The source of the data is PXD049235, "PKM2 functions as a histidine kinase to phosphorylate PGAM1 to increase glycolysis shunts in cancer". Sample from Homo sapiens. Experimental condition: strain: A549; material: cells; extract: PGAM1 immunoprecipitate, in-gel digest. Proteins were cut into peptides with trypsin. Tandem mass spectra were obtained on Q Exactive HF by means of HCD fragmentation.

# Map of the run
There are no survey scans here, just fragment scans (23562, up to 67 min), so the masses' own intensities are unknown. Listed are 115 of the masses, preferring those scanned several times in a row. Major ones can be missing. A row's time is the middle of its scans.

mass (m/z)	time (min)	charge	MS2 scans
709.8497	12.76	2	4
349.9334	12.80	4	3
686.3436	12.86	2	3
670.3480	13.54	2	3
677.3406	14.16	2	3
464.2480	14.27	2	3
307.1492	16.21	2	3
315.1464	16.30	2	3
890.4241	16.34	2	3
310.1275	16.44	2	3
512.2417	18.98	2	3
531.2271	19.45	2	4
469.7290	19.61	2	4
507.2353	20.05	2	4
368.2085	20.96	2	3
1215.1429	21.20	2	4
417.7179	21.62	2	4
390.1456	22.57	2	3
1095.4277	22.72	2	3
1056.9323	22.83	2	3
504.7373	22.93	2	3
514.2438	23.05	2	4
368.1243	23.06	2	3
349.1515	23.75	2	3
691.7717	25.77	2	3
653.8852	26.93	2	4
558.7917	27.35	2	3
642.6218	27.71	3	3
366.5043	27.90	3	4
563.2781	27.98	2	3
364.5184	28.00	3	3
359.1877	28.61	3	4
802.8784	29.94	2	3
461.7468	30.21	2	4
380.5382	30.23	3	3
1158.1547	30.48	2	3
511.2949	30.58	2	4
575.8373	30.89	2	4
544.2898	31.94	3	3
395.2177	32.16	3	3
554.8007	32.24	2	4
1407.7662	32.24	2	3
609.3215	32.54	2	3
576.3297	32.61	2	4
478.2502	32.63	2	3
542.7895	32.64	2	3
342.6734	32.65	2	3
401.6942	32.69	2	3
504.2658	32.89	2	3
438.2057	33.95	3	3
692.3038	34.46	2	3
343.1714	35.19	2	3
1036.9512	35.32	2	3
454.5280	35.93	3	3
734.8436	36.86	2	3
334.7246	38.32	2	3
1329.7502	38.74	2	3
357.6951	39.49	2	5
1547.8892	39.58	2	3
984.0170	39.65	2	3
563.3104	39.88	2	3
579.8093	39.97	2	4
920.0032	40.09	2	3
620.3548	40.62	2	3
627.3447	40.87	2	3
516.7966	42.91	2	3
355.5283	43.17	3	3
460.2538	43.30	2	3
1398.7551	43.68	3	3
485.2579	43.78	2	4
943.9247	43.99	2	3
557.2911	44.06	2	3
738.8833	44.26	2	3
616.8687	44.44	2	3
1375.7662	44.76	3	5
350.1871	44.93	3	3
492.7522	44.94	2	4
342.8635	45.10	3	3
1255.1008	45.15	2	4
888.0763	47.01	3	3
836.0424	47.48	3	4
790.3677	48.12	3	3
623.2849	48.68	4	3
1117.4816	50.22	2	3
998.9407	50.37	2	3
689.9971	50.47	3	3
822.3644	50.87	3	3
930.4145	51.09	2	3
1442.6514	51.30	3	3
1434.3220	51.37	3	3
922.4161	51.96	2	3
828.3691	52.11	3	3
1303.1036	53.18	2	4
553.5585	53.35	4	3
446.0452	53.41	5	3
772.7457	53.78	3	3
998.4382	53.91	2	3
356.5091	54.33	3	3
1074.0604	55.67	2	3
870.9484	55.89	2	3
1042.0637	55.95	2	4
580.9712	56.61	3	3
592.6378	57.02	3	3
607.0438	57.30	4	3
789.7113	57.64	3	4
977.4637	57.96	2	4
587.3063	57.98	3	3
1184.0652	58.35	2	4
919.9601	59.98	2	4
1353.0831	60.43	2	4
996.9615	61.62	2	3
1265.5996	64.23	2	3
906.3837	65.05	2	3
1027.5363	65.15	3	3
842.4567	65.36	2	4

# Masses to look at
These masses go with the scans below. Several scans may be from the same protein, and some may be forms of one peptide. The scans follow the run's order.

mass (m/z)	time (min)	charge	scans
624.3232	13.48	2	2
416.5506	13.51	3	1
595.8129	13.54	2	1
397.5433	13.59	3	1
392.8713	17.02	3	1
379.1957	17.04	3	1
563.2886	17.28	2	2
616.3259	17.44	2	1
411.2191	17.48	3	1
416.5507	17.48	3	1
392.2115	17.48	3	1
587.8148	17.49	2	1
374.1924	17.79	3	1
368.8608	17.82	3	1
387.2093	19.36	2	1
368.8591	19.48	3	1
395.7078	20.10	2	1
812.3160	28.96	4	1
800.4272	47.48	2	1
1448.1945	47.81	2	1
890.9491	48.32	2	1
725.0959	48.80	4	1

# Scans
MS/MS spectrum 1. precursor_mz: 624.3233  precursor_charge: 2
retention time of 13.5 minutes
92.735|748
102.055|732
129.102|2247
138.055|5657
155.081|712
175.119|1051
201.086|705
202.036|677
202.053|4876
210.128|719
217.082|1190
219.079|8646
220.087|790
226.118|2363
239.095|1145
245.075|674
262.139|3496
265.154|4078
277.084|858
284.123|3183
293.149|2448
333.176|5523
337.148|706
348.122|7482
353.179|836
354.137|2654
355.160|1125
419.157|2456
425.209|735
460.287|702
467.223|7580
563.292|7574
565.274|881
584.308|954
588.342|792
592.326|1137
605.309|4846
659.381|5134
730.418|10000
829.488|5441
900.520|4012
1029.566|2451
Suggested sequence: AM[Oxidation]EAVAAQGK[Carbamidomethyl]AK
P(correct): 70%
Next best: nothing close
From: Phosphoglycerate mutase 1 (PGAM1, P18669) (or a close relative), if the peptide is right
Interpreted peaks: y_7 at 730.418, b_2 at 219.079, b_3 at 348.122, y_8 at 829.488, y_6 at 659.381, y_9 at 900.520, b_3-CH4SO at 284.123, b_4 at 419.157, y_10 at 1029.566, y_1-H2O at 129.102, prec-CH4SO²⁺ at 592.326, b_4-CH4SO at 355.160, y_5 at 588.342, immonium E at 102.055, b_2-CH4SO at 155.081, y_4 at 460.287

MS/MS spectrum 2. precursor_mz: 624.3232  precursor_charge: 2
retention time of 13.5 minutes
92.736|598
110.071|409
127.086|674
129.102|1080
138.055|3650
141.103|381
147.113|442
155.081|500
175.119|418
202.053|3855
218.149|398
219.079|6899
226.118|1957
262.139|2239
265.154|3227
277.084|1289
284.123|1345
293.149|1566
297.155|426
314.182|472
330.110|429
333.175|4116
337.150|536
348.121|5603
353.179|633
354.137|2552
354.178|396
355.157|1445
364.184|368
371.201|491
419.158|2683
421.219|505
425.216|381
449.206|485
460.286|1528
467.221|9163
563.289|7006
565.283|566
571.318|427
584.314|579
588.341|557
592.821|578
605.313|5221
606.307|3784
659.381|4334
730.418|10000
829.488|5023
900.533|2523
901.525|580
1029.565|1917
Suggested sequence: AM[Oxidation]EAVAAQGK[Carbamidomethyl]AK
P(correct): 75%
Next best: nothing close
From: Phosphoglycerate mutase 1 (PGAM1, P18669) (or a close relative), if the peptide is right
Interpreted peaks: y_7 at 730.418, b_2 at 219.079, b_3 at 348.121, y_8 at 829.488, y_6 at 659.381, b_4 at 419.158, y_10 at 1029.565, y_4 at 460.286, b_4-CH4SO at 355.157, b_3-CH4SO at 284.123, M[Oxidation]E internal at 277.084, y_1-H2O at 129.102, y_5 at 588.341, b_2-CH4SO at 155.081, QGK[Carbamidomethyl] internal at 371.201, GK[Carbamidomethyl]A internal at 314.182, y_1 at 147.113, b_3-H2O at 330.110, y_5-NH3 at 571.318, y_2 at 218.149

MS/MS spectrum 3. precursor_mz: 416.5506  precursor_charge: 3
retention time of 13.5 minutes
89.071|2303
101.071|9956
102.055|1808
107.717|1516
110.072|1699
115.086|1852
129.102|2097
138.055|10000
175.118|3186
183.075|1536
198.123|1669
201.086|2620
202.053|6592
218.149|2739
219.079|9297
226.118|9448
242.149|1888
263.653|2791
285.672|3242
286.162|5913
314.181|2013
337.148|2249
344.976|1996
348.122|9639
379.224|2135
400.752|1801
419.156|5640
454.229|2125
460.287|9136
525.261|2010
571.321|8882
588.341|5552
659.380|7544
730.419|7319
Suggested sequence: AM[Oxidation]EAVAAQGK[Carbamidomethyl]AK
P(correct): 75%
Next best: nothing close
From: Phosphoglycerate mutase 1 (PGAM1, P18669) (or a close relative), if the peptide is right
Interpreted peaks: immonium Q at 101.071, b_3 at 348.122, b_2 at 219.079, y_4 at 460.287, y_5-NH3 at 571.321, y_6 at 659.380, y_7 at 730.419, y_5-NH3²⁺ at 286.162, b_4 at 419.156, y_5 at 588.341, y_2 at 218.149, EA internal at 201.086, b_5-CH4SO at 454.229, y_1-H2O at 129.102, GK[Carbamidomethyl]A internal at 314.181, AVA internal at 242.149, immonium E at 102.055, EA-H2O internal at 183.075

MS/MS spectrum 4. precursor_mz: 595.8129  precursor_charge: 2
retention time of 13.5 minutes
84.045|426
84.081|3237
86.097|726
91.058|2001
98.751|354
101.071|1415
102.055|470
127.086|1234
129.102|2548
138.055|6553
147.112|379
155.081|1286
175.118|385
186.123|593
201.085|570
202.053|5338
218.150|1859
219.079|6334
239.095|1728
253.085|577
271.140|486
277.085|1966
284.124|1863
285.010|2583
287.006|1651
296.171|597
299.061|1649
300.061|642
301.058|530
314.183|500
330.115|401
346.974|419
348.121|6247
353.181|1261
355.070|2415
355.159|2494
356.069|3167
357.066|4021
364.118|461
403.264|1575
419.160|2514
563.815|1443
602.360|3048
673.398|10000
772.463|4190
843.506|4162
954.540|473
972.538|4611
Suggested sequence: AM[Oxidation]EAVAAQGKAK
P(correct): 99%
Next best: nothing close
From: Phosphoglycerate mutase 1 (PGAM1, P18669) (or a close relative)
Interpreted peaks: y_7 at 673.398, b_2 at 219.079, b_3 at 348.121, y_10 at 972.538, y_8 at 772.463, y_9 at 843.506, immonium K-NH3 at 84.081, y_6 at 602.360, y_1-H2O at 129.102, b_4 at 419.160, b_4-CH4SO at 355.159, M[Oxidation]E internal at 277.085, b_3-CH4SO at 284.124, y_2 at 218.150, y_4 at 403.264, prec-CH4SO²⁺ at 563.815, immonium Q at 101.071, b_2-CH4SO at 155.081, GK internal at 186.123, EA internal at 201.085, QGK internal at 314.183, AAQ internal at 271.140, y_10-H2O at 954.540, immonium E at 102.055, immonium E-H2O at 84.045, b_3-H2O at 330.115, y_1 at 147.112

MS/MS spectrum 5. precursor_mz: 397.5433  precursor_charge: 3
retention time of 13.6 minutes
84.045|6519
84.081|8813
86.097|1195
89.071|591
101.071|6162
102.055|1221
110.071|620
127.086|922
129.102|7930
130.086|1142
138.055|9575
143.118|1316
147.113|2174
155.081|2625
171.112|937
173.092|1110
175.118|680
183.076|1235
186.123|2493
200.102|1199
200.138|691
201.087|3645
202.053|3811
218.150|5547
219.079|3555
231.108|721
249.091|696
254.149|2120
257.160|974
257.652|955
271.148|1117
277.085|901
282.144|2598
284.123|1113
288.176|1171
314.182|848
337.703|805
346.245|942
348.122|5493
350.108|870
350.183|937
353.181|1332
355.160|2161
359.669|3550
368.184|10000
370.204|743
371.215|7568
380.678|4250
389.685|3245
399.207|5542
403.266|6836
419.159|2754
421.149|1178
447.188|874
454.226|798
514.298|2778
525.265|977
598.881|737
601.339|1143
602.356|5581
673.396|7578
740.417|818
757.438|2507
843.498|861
Same neutral mass as scan 4, at another charge and at about the same time. Recurring here: scan 4's b_3, b_4, y_1, y_2, y_4, y_6, y_7 and y_9.
Suggested sequence: AM[Oxidation]EAVAAQGKAK
P(correct): 99%
Next best: nothing close
From: Phosphoglycerate mutase 1 (PGAM1, P18669) (or a close relative)
Interpreted peaks: immonium K-NH3 at 84.081, y_1-H2O at 129.102, y_7 at 673.396, y_4 at 403.266, immonium E-H2O at 84.045, immonium Q at 101.071, y_6 at 602.356, y_2 at 218.150, b_3 at 348.122, b_2 at 219.079, y_5-NH3 at 514.298, b_4 at 419.159, b_2-CH4SO at 155.081, y_1 at 147.113, b_4-CH4SO at 355.160, immonium E at 102.055, y_1-NH3 at 130.086, b_3-CH4SO at 284.123, b_6-CH4SO at 525.265, GKA internal at 257.160, y_5-NH3²⁺ at 257.652, y_3 at 346.245, M[Oxidation]EAV internal at 447.188, y_9 at 843.498, QGK internal at 314.182, b_5-CH4SO at 454.226, y_2-H2O at 200.138

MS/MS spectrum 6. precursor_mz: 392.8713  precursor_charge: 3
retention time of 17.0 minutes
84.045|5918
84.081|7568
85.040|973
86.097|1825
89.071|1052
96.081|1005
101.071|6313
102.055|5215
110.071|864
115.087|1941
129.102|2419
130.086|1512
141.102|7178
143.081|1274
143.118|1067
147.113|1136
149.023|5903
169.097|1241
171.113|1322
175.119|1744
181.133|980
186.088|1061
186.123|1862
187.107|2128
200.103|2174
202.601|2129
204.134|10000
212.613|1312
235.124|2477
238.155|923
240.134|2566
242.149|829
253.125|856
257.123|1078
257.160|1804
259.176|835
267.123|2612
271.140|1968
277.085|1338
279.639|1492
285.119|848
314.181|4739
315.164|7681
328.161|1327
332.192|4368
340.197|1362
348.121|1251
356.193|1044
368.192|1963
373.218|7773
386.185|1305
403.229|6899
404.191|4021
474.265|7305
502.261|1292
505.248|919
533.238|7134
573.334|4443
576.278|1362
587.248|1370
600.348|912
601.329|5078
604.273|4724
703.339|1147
Suggested sequence: [Carbamidomethyl]-KAM[Oxidation]EAVAAQGK
P(correct): 70%
Next best: K[Carbamidomethyl]AM[Oxidation]EAVAAQGK (prob. 20%)
From: Phosphoglycerate mutase 1 (PGAM1, P18669) (or a close relative)
Interpreted peaks, taking the likeliest candidate: y_2 at 204.134, y_3-NH3 at 315.164, immonium K-NH3 at 84.081, y_5 at 474.265, b_4 at 533.238, y_4 at 403.229, immonium Q at 101.071, immonium E-H2O at 84.045, immonium E at 102.055, y_3-H2O at 314.181, b_5 at 604.273, y_6 at 573.334, y_3 at 332.192, b_3 at 404.191, b_4²⁺ at 267.123, b_2-NH3 at 240.134, y_1-H2O at 129.102, AQ internal at 200.103, b_3²⁺ at 202.601, y_2-NH3 at 187.107, AAQ internal at 271.140, AA-CO internal at 115.087, b_1 at 186.123, b_2 at 257.160, y_1-NH3 at 130.086, b_5-NH3 at 587.248, b_3-CH4SO at 340.197, a_5 at 576.278, M[Oxidation]E internal at 277.085, AAQG internal at 328.161, AV internal at 171.113, b_3-H2O at 386.185, AA internal at 143.081, AM[Oxidation]E internal at 348.121, b_6 at 703.339, y_1 at 147.113, AQG internal at 257.123, AV-CO internal at 143.118, QG internal at 186.088, AVA internal at 242.149

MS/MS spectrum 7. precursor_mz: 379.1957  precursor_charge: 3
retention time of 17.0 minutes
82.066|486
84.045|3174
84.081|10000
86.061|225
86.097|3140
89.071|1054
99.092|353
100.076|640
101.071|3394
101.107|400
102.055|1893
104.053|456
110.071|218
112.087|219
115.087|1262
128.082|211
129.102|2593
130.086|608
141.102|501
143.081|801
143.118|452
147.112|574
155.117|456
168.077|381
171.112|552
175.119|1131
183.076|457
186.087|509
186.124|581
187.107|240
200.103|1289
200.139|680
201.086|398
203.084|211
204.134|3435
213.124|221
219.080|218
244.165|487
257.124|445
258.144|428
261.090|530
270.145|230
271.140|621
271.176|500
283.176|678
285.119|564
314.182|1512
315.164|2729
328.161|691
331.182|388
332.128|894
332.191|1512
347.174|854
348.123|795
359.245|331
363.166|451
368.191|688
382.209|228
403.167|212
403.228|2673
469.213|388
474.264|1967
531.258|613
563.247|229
Suggested sequence: KAM[Dioxidation]EAVAAQGK
P(correct): 85%
Next best: nothing close
From: Phosphoglycerate mutase 1 (PGAM1, P18669) (or a close relative)
Interpreted peaks: immonium K-NH3 at 84.081, y_2 at 204.134, immonium Q at 101.071, immonium E-H2O at 84.045, y_3-NH3 at 315.164, y_4 at 403.228, y_1-H2O at 129.102, y_5 at 474.264, immonium E at 102.055, y_3-H2O at 314.182, y_3 at 332.191, AAQG internal at 328.161, b_2 at 200.139, AAQ internal at 271.140, y_1-NH3 at 130.086, y_2-H2O at 186.124, y_1 at 147.112, immonium M at 104.053, b_3 at 363.166, AQG internal at 257.124, a_1 at 101.107, y_2-NH3 at 187.107, b_5 at 563.247

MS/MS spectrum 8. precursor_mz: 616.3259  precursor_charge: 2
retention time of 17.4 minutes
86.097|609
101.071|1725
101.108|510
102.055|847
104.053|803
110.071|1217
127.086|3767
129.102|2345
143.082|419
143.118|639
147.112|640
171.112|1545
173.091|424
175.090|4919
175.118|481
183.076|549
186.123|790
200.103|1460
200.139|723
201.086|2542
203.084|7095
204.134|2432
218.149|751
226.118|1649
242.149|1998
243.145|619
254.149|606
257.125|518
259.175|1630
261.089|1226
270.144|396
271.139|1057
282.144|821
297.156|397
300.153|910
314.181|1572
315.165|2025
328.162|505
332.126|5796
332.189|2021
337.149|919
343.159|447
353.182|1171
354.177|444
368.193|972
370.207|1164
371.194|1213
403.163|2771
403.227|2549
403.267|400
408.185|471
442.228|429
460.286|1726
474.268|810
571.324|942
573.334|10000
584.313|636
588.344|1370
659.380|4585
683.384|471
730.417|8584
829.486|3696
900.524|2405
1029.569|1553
Suggested sequence: AMEAVAAQGK[Carbamidomethyl]AK
P(correct): 90%
Next best: nothing close
From: Phosphoglycerate mutase 1 (PGAM1, P18669) (or a close relative)
Interpreted peaks: y_7 at 730.417, b_2 at 203.084, b_3 at 332.126, a_2 at 175.090, y_6 at 659.380, y_8 at 829.486, b_4 at 403.163, EA internal at 201.086, y_9 at 900.524, y_1-H2O at 129.102, AVA internal at 242.149, y_4 at 460.286, immonium Q at 101.071, GK[Carbamidomethyl]A internal at 314.181, y_10 at 1029.569, AV internal at 171.112, AQ internal at 200.103, y_5 at 588.344, ME internal at 261.089, EAVA internal at 371.194, VAAQ internal at 370.207, AAQ internal at 271.139, EAV internal at 300.153, immonium E at 102.055, EAV-H2O internal at 282.144, immonium M at 104.053, y_2 at 218.149, y_2-H2O at 200.139, y_1 at 147.112, AV-CO internal at 143.118, GK[Carbamidomethyl] internal at 243.145, EA-H2O internal at 183.076, AQG internal at 257.125, immonium K at 101.108, AAQG internal at 328.162, EA-CO internal at 173.091, AA internal at 143.082, y_3 at 403.267

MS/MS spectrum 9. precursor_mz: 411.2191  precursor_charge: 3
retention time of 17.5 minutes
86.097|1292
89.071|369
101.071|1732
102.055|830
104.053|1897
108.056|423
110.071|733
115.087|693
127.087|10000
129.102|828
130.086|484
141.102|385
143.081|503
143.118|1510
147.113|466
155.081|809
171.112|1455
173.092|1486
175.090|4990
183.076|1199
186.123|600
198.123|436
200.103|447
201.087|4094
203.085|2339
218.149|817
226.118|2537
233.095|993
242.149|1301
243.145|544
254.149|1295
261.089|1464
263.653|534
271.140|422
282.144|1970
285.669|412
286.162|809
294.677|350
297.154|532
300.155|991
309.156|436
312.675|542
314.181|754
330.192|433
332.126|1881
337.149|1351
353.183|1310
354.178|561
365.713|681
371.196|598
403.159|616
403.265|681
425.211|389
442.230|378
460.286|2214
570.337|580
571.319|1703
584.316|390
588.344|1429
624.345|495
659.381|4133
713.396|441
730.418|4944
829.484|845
The same neutral mass as scan 8, in a different charge state and at about the same time. Recurring here: that scan's y_1, y_2, y_3, y_4, y_5, y_6, y_7 and y_8.
Suggested sequence: AMEAVAAQGK[Carbamidomethyl]AK
P(correct): 90%
Next best: nothing close
From: Phosphoglycerate mutase 1 (PGAM1, P18669) (or a close relative)
Interpreted peaks: a_2 at 175.090, y_7 at 730.418, y_6 at 659.381, b_2 at 203.085, y_4 at 460.286, EAV-H2O internal at 282.144, immonium M at 104.053, b_3 at 332.126, immonium Q at 101.071, y_5-NH3 at 571.319, y_5 at 588.344, AVA internal at 242.149, EAV internal at 300.155, y_8 at 829.484, immonium E at 102.055, y_1-H2O at 129.102, y_2 at 218.149, y_5-NH3²⁺ at 286.162, GK[Carbamidomethyl]A internal at 314.181, y_3 at 403.265, y_7²⁺ at 365.713, b_4 at 403.159, y_1-NH3 at 130.086, y_1 at 147.113, y_7-NH3 at 713.396, y_6²⁺ at 330.192, AAQ internal at 271.140, y_5²⁺ at 294.677

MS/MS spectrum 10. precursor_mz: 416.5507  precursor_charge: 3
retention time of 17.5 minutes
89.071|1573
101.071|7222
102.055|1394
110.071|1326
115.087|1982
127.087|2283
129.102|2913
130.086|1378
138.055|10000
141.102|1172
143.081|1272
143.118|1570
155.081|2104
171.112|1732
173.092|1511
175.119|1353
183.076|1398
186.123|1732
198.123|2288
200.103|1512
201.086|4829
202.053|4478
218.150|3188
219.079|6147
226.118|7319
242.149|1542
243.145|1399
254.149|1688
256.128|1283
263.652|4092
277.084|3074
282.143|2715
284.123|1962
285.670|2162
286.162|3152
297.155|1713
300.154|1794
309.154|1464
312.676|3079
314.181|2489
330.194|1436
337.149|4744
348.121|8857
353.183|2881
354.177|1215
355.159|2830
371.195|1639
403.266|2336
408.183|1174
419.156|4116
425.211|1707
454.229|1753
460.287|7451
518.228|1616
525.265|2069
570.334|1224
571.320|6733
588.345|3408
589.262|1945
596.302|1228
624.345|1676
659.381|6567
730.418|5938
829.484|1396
Against scan 4, this peptide measures about 57.02 Da heavier. Recurring here: scan 4's b_2, b_3, b_4 and y_2. Shifted by that mass: that scan's y_4 to 460.287, y_6 to 659.381, y_7 to 730.418, y_8 to 829.484.
Suggested sequence: AM[Oxidation]EAVAAQGK[Carbamidomethyl]AK
P(correct): 90%
Next best: nothing close
From: Phosphoglycerate mutase 1 (PGAM1, P18669) (or a close relative)
Interpreted peaks: b_3 at 348.121, y_4 at 460.287, immonium Q at 101.071, y_5-NH3 at 571.320, y_6 at 659.381, b_2 at 219.079, y_7 at 730.418, b_4 at 419.156, y_5 at 588.345, y_2 at 218.150, y_5-NH3²⁺ at 286.162, y_1-H2O at 129.102, b_4-CH4SO at 355.159, EAV-H2O internal at 282.143, GK[Carbamidomethyl]A internal at 314.181, y_3 at 403.266, b_2-CH4SO at 155.081, b_6-CH4SO at 525.265, b_3-CH4SO at 284.123, b_6 at 589.262, EAV internal at 300.154, b_5-CH4SO at 454.229, b_5 at 518.228, AVA internal at 242.149, y_6²⁺ at 330.194, y_8 at 829.484, immonium E at 102.055, y_1-NH3 at 130.086, b_7-CH4SO at 596.302

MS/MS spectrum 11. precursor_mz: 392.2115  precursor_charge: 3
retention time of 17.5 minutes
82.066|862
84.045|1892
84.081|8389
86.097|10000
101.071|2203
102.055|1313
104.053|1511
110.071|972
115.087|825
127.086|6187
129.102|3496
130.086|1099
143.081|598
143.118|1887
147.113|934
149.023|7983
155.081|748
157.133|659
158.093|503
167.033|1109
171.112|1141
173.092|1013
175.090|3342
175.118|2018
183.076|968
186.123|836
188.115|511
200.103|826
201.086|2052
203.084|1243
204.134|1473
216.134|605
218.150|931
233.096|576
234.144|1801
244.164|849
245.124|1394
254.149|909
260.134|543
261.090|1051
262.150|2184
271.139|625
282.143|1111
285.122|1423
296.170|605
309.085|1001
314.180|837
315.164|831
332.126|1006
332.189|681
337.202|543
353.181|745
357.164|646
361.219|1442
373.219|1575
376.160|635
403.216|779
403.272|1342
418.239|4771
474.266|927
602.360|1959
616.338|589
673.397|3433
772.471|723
Compared with scan 9, this peptide measures about 57.02 Da lighter. The peaks in common include that scan's b_2, b_3, y_1 and y_2. Moved by the same mass, divided by the ion's charge: that scan's y_6 to 602.360, y_7 to 673.397, y_7²⁺ to 337.202, y_8 to 772.471.
Suggested sequence: AMEAVAAQGKAK
P(correct): 99%
Next best: nothing close
From: Phosphoglycerate mutase 1 (PGAM1, P18669) (or a close relative)
Interpreted peaks: immonium K-NH3 at 84.081, y_1-H2O at 129.102, y_7 at 673.397, a_2 at 175.090, immonium Q at 101.071, y_6 at 602.360, immonium E-H2O at 84.045, immonium M at 104.053, immonium E at 102.055, b_2 at 203.084, y_1-NH3 at 130.086, b_3 at 332.126, y_1 at 147.113, y_2 at 218.150, y_8 at 772.471, y_7²⁺ at 337.202

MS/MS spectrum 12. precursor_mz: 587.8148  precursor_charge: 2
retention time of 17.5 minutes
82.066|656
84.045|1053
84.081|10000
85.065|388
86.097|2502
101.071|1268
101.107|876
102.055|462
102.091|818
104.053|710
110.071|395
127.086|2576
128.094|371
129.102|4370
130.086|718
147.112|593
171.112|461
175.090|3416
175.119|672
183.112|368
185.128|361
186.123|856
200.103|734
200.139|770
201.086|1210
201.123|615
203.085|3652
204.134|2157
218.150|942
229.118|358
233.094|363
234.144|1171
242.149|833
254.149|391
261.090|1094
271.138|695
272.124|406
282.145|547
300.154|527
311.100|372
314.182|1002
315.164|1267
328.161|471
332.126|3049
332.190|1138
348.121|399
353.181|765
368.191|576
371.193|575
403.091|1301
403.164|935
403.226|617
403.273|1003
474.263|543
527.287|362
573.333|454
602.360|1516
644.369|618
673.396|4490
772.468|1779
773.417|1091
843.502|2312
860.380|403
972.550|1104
Same neutral mass as scan 11, in a different charge state and at about the same time. Recurring here: scan 11's b_2, b_3, y_1, y_2, y_6, y_7 and y_8.
Suggested sequence: AMEAVAAQGKAK
P(correct): 99%
Next best: nothing close
From: Phosphoglycerate mutase 1 (PGAM1, P18669) (or a close relative)
Interpreted peaks: immonium K-NH3 at 84.081, y_7 at 673.396, y_1-H2O at 129.102, b_2 at 203.085, a_2 at 175.090, b_3 at 332.126, y_9 at 843.502, y_8 at 772.468, y_6 at 602.360, immonium Q at 101.071, y_10 at 972.550, immonium E-H2O at 84.045, QGK internal at 314.182, y_2 at 218.150, b_4 at 403.164, immonium K at 101.107, AVA internal at 242.149, y_2-H2O at 200.139, y_1-NH3 at 130.086, immonium M at 104.053, AAQ internal at 271.138, y_2-NH3 at 201.123, y_1 at 147.112, EAVA internal at 371.193, EAV-H2O internal at 282.145, EAV internal at 300.154, AAQG internal at 328.161, immonium E at 102.055

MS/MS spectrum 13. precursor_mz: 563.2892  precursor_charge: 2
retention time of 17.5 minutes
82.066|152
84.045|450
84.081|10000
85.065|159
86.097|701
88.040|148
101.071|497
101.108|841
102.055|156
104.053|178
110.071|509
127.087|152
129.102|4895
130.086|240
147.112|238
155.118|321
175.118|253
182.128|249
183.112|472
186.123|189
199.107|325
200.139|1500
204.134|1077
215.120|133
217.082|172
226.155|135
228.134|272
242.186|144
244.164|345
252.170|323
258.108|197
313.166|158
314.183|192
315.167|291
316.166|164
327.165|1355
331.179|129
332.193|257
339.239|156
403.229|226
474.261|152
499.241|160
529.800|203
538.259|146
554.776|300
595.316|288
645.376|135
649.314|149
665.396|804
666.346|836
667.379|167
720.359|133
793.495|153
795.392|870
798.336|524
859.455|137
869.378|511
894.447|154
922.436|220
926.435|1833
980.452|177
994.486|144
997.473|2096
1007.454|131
Suggested sequence: not identified

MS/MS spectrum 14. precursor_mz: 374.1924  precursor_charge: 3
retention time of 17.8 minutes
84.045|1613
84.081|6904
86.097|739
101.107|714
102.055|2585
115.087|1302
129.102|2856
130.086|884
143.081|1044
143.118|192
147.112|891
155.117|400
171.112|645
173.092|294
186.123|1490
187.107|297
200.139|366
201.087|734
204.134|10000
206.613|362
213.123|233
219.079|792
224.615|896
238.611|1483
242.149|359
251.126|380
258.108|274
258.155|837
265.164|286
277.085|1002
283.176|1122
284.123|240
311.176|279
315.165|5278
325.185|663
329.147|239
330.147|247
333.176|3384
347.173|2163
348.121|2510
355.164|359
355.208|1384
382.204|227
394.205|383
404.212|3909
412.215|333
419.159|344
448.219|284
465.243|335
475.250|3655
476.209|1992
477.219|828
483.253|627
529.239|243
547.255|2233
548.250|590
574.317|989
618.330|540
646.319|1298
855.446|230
Relative to scan 7, the neutral mass is about 15.01 Da lighter. Shared peaks include scan 7's b_2, y_1 and y_2.
Suggested sequence: KAM[Oxidation]EAVAAQ[Deamidated]GK
P(correct): 99%
Next best: nothing close
From: Phosphoglycerate mutase 1 (PGAM1, P18669) (or a close relative)
Interpreted peaks: y_2 at 204.134, immonium K-NH3 at 84.081, y_3-H2O at 315.165, y_4 at 404.212, y_5 at 475.250, y_3 at 333.176, y_1-H2O at 129.102, immonium E at 102.055, AM[Oxidation]E internal at 348.121, b_5 at 547.255, b_3 at 347.173, immonium E-H2O at 84.045, y_2-H2O at 186.123, b_4²⁺ at 238.611, AA-CO internal at 115.087, b_6 at 646.319, b_3-CH4SO at 283.176, AA internal at 143.081, M[Oxidation]E internal at 277.085, y_6 at 574.317, y_1 at 147.112, y_1-NH3 at 130.086, AM[Oxidation] internal at 219.079, EA internal at 201.087, a_1 at 101.107, AV internal at 171.112, b_5-CH4SO at 483.253, a_6 at 618.330, b_2 at 200.139, AVA internal at 242.149, AM[Oxidation]EA internal at 419.159, b_4-CH4SO at 412.215, y_2-NH3 at 187.107, EA-CO internal at 173.092, AQ[Deamidated]G internal at 258.108, b_3-NH3 at 330.147, b_5-H2O at 529.239, AAQ[Deamidated]G internal at 329.147, AV-CO internal at 143.118

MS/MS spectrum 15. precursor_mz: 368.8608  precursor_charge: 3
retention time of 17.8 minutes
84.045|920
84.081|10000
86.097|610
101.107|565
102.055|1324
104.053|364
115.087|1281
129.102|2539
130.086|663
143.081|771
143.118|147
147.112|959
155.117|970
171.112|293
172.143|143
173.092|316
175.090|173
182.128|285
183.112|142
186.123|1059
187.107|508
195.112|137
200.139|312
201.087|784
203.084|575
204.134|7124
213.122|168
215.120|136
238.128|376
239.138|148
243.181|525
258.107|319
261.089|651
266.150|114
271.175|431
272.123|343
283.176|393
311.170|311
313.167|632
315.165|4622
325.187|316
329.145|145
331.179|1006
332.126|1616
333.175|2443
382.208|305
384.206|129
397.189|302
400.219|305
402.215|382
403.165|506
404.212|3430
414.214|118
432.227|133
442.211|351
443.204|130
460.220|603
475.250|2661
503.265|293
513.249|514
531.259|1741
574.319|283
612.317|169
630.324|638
Against scan 14, the neutral mass is about 15.99 Da lighter. The peaks in common include scan 14's b_2, y_1, y_2, y_3, y_4, y_5 and y_6. Moved by the same mass: scan 14's b_3 to 331.179, b_5 to 531.259, b_6 to 630.324.
Suggested sequence: KAMEAVAAQ[Deamidated]GK
P(correct): 99%
Next best: nothing close
From: Phosphoglycerate mutase 1 (PGAM1, P18669) (or a close relative)
Interpreted peaks: immonium K-NH3 at 84.081, y_2 at 204.134, y_3-H2O at 315.165, y_4 at 404.212, y_5 at 475.250, y_1-H2O at 129.102, y_3 at 333.175, b_5 at 531.259, AME internal at 332.126, immonium E at 102.055, AA-CO internal at 115.087, y_2-H2O at 186.123, b_3 at 331.179, y_1 at 147.112, immonium E-H2O at 84.045, EA internal at 201.087, AA internal at 143.081, y_1-NH3 at 130.086, ME internal at 261.089, b_6 at 630.324, b_3-H2O at 313.167, b_4 at 460.220, AM internal at 203.084, a_1 at 101.107, b_5-H2O at 513.249, y_2-NH3 at 187.107, AMEA internal at 403.165, y_5²⁺ at 238.128, immonium M at 104.053, b_4-H2O at 442.211, AAQ[Deamidated] internal at 272.123, AQ[Deamidated]G internal at 258.107, EA-CO internal at 173.092, b_2 at 200.139, AV internal at 171.112, a_5 at 503.265, b_2-H2O at 182.128, y_6 at 574.319, AM-CO internal at 175.090, b_6-H2O at 612.317, AV-CO internal at 143.118, AAQ[Deamidated]G internal at 329.145, a_2 at 172.143, b_2-NH3 at 183.112, a_4 at 432.227

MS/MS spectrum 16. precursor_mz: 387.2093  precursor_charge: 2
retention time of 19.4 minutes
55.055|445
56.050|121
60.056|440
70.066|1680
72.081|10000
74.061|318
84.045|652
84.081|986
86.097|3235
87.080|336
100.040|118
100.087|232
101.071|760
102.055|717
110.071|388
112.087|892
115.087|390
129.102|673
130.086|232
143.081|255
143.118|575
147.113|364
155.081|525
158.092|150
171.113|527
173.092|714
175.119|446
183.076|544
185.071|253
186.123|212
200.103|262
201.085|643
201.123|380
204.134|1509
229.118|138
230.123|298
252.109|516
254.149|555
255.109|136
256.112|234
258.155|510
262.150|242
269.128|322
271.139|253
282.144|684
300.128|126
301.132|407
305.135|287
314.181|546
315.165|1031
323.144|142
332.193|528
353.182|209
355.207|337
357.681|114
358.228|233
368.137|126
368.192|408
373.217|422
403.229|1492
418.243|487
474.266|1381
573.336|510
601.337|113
Compared with scan 7, the neutral mass is about 362.16 Da lighter. The peaks in common include that scan's y_1, y_2, y_3, y_4 and y_5. Moved by the same mass: scan 7's b_5 to 201.085 (b_2 here).
Suggested sequence: EAVAAQGK
P(correct): 99%
Next best: nothing close
From: Phosphoglycerate mutase 1 (PGAM1, P18669) (or a close relative)
Interpreted peaks: immonium V at 72.081, y_2 at 204.134, y_4 at 403.229, y_5 at 474.266, y_3-NH3 at 315.165, immonium K-NH3 at 84.081, immonium Q at 101.071, a_1 at 102.055, a_2 at 173.092, b_3-H2O at 282.144, y_1-H2O at 129.102, immonium E-H2O at 84.045, b_2 at 201.085, AV-CO internal at 143.118, y_3-H2O at 314.181, b_2-H2O at 183.076, y_3 at 332.193, AV internal at 171.113, y_6 at 573.336, AA-CO internal at 115.087, y_1 at 147.113, AQ internal at 200.103, AA internal at 143.081, AAQ internal at 271.139, y_1-NH3 at 130.086, y_2-H2O at 186.123, b_4-H2O at 353.182

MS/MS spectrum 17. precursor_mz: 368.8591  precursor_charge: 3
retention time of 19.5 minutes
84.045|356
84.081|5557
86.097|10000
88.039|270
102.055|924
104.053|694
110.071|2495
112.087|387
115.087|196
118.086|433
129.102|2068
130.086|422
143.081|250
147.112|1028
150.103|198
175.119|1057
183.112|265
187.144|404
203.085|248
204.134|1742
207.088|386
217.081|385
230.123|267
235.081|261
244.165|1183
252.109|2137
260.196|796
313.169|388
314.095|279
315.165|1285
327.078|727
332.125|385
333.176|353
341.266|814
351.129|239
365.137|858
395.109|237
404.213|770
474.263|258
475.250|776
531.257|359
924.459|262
The same precursor as scan 15, but 2 min later. The peaks in common include that scan's b_5, y_1, y_2, y_3, y_4 and y_5.
Suggested sequence: KAMEAVAAQ[Deamidated]GK
P(correct): 99%
Next best: nothing close
From: Phosphoglycerate mutase 1 (PGAM1, P18669) (or a close relative)
Interpreted peaks: immonium K-NH3 at 84.081, y_1-H2O at 129.102, y_2 at 204.134, y_3-H2O at 315.165, y_1 at 147.112, immonium E at 102.055, y_5 at 475.250, y_4 at 404.213, immonium M at 104.053, y_1-NH3 at 130.086, b_3-H2O at 313.169, b_5 at 531.257, immonium E-H2O at 84.045, y_3 at 333.176, b_2-NH3 at 183.112

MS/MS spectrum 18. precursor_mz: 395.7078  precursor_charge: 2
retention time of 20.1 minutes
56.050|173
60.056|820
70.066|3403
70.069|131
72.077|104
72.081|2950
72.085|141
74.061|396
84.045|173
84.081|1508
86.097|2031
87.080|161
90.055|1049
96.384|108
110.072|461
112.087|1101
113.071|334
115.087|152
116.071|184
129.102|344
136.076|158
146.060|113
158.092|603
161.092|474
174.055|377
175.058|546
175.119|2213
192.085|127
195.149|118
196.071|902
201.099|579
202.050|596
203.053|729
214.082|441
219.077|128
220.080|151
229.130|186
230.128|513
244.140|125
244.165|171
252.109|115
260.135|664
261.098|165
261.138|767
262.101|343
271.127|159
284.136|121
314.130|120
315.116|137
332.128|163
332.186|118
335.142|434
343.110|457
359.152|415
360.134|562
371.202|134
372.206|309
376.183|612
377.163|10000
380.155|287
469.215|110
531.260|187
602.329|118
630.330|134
Suggested sequence: KAMEAVAA
P(correct): 45%
Next best: nothing close
From: Phosphoglycerate mutase 1 (PGAM1, P18669) (or a close relative), if the peptide is right
Interpreted peaks: immonium V at 72.081, immonium K-NH3 at 84.081, y_1 at 90.055, y_2 at 161.092, b_5 at 531.260, immonium E-H2O at 84.045, b_6 at 630.330, a_6 at 602.329

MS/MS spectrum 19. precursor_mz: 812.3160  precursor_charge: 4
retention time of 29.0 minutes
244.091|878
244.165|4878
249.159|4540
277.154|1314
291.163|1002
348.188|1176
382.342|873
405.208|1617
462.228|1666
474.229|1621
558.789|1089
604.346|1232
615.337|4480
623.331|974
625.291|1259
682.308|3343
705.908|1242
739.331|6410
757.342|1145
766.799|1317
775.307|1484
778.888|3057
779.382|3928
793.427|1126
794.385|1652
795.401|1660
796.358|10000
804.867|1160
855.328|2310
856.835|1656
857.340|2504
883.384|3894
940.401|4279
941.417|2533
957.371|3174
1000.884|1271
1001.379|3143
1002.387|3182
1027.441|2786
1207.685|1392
Suggested sequence: GSGGSHGGGSGFGGESGGSY[Phospho]GGGEEASGSGGGYGGGSGK
P(correct): 25%
Next best: GSGGSHGGGSGFGGESGGS[Phospho]YGGGEEASGSGGGYGGGSGK (prob. 20%); GSGGSHGGGSGFGGES[Phospho]GGSYGGGEEASGSGGGYGGGSGK (prob. 20%); GSGGSHGGGS[Phospho]GFGGESGGSYGGGEEASGSGGGYGGGSGK (prob. 10%)
From: Keratin, type I cytoskeletal 9 (KRT9, P35527) (or a close relative), a common contaminant, if the peptide is right
Interpreted peaks, taking the likeliest candidate: y_10 at 796.358, y_9 at 739.331, y_12 at 940.401, y_11 at 883.384, y_8 at 682.308, b_13 at 1002.387, y_13 at 1027.441, y_6 at 462.228, y_5 at 405.208, y_7 at 625.291, y_4 at 348.188, y_3 at 291.163, GGE internal at 244.091

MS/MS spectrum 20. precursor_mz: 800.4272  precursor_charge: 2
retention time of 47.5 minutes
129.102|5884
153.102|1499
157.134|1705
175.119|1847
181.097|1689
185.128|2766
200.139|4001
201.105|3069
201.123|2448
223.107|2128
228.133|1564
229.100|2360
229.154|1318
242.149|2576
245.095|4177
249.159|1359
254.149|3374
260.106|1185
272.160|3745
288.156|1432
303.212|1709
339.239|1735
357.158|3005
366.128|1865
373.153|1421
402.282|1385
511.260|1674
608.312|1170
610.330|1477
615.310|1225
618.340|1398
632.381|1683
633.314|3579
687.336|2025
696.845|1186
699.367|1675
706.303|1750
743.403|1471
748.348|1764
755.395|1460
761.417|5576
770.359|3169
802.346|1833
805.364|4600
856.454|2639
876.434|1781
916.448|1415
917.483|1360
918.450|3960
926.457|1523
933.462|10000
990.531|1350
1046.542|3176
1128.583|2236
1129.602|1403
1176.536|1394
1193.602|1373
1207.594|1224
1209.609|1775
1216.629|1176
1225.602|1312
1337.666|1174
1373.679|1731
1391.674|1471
Suggested sequence: ALSLSPNHAVVHGNLA
P(correct): 99%
Next best: nothing close
From: UDP-N-acetylglucosamine--peptide N-acetylglucosaminyltransferase 110 kDa subunit (OGT, O15294)
Interpreted peaks: b_3 at 272.160, b_3-H2O at 254.149, b_2 at 185.128, y_11 at 1128.583, b_12-NH3 at 1209.609, a_2 at 157.134, b_14²⁺ at 699.367, y_5 at 511.260, y_6 at 610.330, y_9 at 917.483, b_10 at 990.531, y_12²⁺ at 608.312

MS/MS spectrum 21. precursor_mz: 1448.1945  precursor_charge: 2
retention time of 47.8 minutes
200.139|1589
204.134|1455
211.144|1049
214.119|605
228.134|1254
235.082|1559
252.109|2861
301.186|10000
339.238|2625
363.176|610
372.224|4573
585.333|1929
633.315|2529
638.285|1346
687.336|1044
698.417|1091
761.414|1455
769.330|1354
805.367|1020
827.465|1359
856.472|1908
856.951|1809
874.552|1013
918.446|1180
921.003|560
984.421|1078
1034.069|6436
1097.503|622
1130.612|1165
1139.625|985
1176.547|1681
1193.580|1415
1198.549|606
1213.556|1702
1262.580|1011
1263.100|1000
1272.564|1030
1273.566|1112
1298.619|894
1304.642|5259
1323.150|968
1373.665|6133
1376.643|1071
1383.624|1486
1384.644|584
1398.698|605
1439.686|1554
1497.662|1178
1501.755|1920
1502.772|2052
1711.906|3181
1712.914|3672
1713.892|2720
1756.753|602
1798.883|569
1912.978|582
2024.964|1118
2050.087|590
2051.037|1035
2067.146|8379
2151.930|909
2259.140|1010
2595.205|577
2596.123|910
Suggested sequence: NHKEEMSQLTGQNSGDVNVEINVAPGK
P(correct): 99%
Next best: nothing close
From: Keratin, type I cytoskeletal 9 (KRT9, P35527) (or a close relative), a common contaminant
Interpreted peaks: y_3 at 301.186, y_4 at 372.224, b_2 at 252.109, y_6 at 585.333, b_2-NH3 at 235.082, prec-NH3²⁺ at 1439.686, b_12 at 1383.624, y_2 at 204.134, y_8 at 827.465, b_6 at 769.330, b_5 at 638.285, b_13 at 1497.662, y_7 at 698.417, b_8 at 984.421, b_23²⁺ at 1262.580, y_11 at 1139.625, b_9 at 1097.503, b_3-NH3 at 363.176, b_10 at 1198.549, y_14 at 1398.698, b_16 at 1756.753, b_24 at 2595.205, y_18 at 1798.883

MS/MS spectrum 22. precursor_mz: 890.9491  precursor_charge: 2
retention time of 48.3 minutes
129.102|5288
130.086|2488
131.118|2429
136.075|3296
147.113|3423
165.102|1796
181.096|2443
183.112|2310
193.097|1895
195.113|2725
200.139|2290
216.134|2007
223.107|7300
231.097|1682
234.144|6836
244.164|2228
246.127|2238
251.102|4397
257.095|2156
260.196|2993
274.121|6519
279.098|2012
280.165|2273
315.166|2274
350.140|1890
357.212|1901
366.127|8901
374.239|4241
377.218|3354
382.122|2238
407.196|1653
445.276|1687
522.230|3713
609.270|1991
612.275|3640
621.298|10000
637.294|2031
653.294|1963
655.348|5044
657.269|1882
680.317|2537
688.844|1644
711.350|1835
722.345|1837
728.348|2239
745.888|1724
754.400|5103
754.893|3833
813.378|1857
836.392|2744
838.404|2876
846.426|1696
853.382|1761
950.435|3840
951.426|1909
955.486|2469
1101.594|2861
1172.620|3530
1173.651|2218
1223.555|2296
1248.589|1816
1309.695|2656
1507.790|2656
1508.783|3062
Suggested sequence: LC[Carbamidomethyl]PTHADSLNNLANIK
P(correct): 99%
Next best: nothing close
From: UDP-N-acetylglucosamine--peptide N-acetylglucosaminyltransferase 110 kDa subunit (OGT, O15294)
Interpreted peaks: b_2 at 274.121, y_1-H2O at 129.102, y_14²⁺ at 754.400, y_12²⁺ at 655.348, y_3 at 374.239, PTHAD internal at 522.230, b_11²⁺ at 612.275, y_11 at 1172.620, y_1 at 147.113, y_14 13C at 1508.783, y_2 at 260.196, y_10 at 1101.594, y_12 at 1309.695, y_14 at 1507.790, b_6 at 680.317, y_1-NH3 at 130.086, b_11 at 1223.555, SLN internal at 315.166, a_2 at 246.127, b_5 at 609.270, y_3-NH3 at 357.212, y_14-NH3²⁺ at 745.888, y_4 at 445.276

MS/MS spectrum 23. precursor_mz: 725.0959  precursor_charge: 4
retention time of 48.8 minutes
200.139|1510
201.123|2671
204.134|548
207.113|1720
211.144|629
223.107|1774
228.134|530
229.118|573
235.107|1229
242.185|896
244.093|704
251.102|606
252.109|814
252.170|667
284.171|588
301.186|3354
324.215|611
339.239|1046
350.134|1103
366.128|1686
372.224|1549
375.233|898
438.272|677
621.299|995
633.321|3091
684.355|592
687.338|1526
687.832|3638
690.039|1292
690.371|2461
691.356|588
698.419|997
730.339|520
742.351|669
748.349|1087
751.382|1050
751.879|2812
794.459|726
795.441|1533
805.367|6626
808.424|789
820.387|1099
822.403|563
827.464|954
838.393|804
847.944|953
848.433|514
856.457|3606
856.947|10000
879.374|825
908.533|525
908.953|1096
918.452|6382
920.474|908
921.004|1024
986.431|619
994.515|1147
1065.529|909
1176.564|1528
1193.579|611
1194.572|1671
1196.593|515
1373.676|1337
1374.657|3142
Suggested sequence: NHKEEMSQ[Deamidated]LTGQNSGDVNVEINVAPGK picked at isotope +1
P(correct): 20%
Next best: NHKEEMSQLTGQN[Deamidated]SGDVN[Deamidated]VEINVAPGK (prob. 20%); NHKEEMSQLTGQ[Deamidated]NSGDVN[Deamidated]VEINVAPGK (prob. 15%); NHKEEMSQ[Deamidated]LTGQNSGDVN[Deamidated]VEINVAPGK (prob. 15%)
From: Keratin, type I cytoskeletal 9 (KRT9, P35527) (or a close relative), a common contaminant, if the peptide is right
Interpreted peaks, taking the likeliest candidate: y_3 at 301.186, y_23²⁺ at 1194.572, y_4 at 372.224, y_7 at 698.419, y_8 at 827.464, b_16²⁺ at 879.374, b_2 at 252.109, y_14-NH3²⁺ at 691.356, y_2 at 204.134

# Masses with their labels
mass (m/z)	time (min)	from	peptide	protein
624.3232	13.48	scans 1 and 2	AM[Oxidation]EAVAAQGK[Carbamidomethyl]AK (uncertain)	PGAM1 (or a close relative), if the peptide is right
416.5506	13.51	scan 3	AM[Oxidation]EAVAAQGK[Carbamidomethyl]AK (uncertain)	PGAM1 (or a close relative), if the peptide is right
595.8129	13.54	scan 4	AM[Oxidation]EAVAAQGKAK	PGAM1 (or a close relative)
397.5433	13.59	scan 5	AM[Oxidation]EAVAAQGKAK	PGAM1 (or a close relative)
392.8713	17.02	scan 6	[Carbamidomethyl]-KAM[Oxidation]EAVAAQGK (site uncertain)	PGAM1 (or a close relative)
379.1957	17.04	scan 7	KAM[Dioxidation]EAVAAQGK	PGAM1 (or a close relative)
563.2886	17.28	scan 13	not assigned	-
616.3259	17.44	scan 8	AMEAVAAQGK[Carbamidomethyl]AK	PGAM1 (or a close relative)
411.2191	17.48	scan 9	AMEAVAAQGK[Carbamidomethyl]AK	PGAM1 (or a close relative)
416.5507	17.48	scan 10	AM[Oxidation]EAVAAQGK[Carbamidomethyl]AK	PGAM1 (or a close relative)
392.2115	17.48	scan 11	AMEAVAAQGKAK	PGAM1 (or a close relative)
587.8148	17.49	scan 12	AMEAVAAQGKAK	PGAM1 (or a close relative)
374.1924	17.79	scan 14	KAM[Oxidation]EAVAAQ[Deamidated]GK	PGAM1 (or a close relative)
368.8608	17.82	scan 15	KAMEAVAAQ[Deamidated]GK	PGAM1 (or a close relative)
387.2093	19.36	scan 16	EAVAAQGK	PGAM1 (or a close relative)
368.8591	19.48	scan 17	KAMEAVAAQ[Deamidated]GK	PGAM1 (or a close relative)
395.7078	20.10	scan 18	KAMEAVAA (only a guess)	PGAM1 (or a close relative), if the peptide is right
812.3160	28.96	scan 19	GSGGSHGGGSGFGGESGGSY[Phospho]GGGEEASGSGGGYGGGSGK (only a guess)	KRT9 (or a close relative), a contaminant, if the peptide is right
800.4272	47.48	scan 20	ALSLSPNHAVVHGNLA	OGT
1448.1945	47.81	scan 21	NHKEEMSQLTGQNSGDVNVEINVAPGK	KRT9 (or a close relative), a contaminant
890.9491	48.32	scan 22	LC[Carbamidomethyl]PTHADSLNNLANIK	OGT
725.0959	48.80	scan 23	NHKEEMSQ[Deamidated]LTGQNSGDVNVEINVAPGK picked at isotope +1 (only a guess)	KRT9 (or a close relative), a contaminant, if the peptide is right

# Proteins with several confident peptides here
- Scans 4, 5, 6, 7, 8, 9, 10, 11, 12, 14, 15, 16 and 17: 3 peptides of Phosphoglycerate mutase 1 (PGAM1, P18669). These scans cover residues 241-253 of its 254 residues. Each could also come from a close relative. Scans 1, 2, 3 and 18 may belong here too.
- Scans 20 and 22: 2 peptides of UDP-N-acetylglucosamine--peptide N-acetylglucosaminyltransferase 110 kDa subunit (OGT, O15294). These scans cover residues 251-266 and 322-337 of its 1046 residues.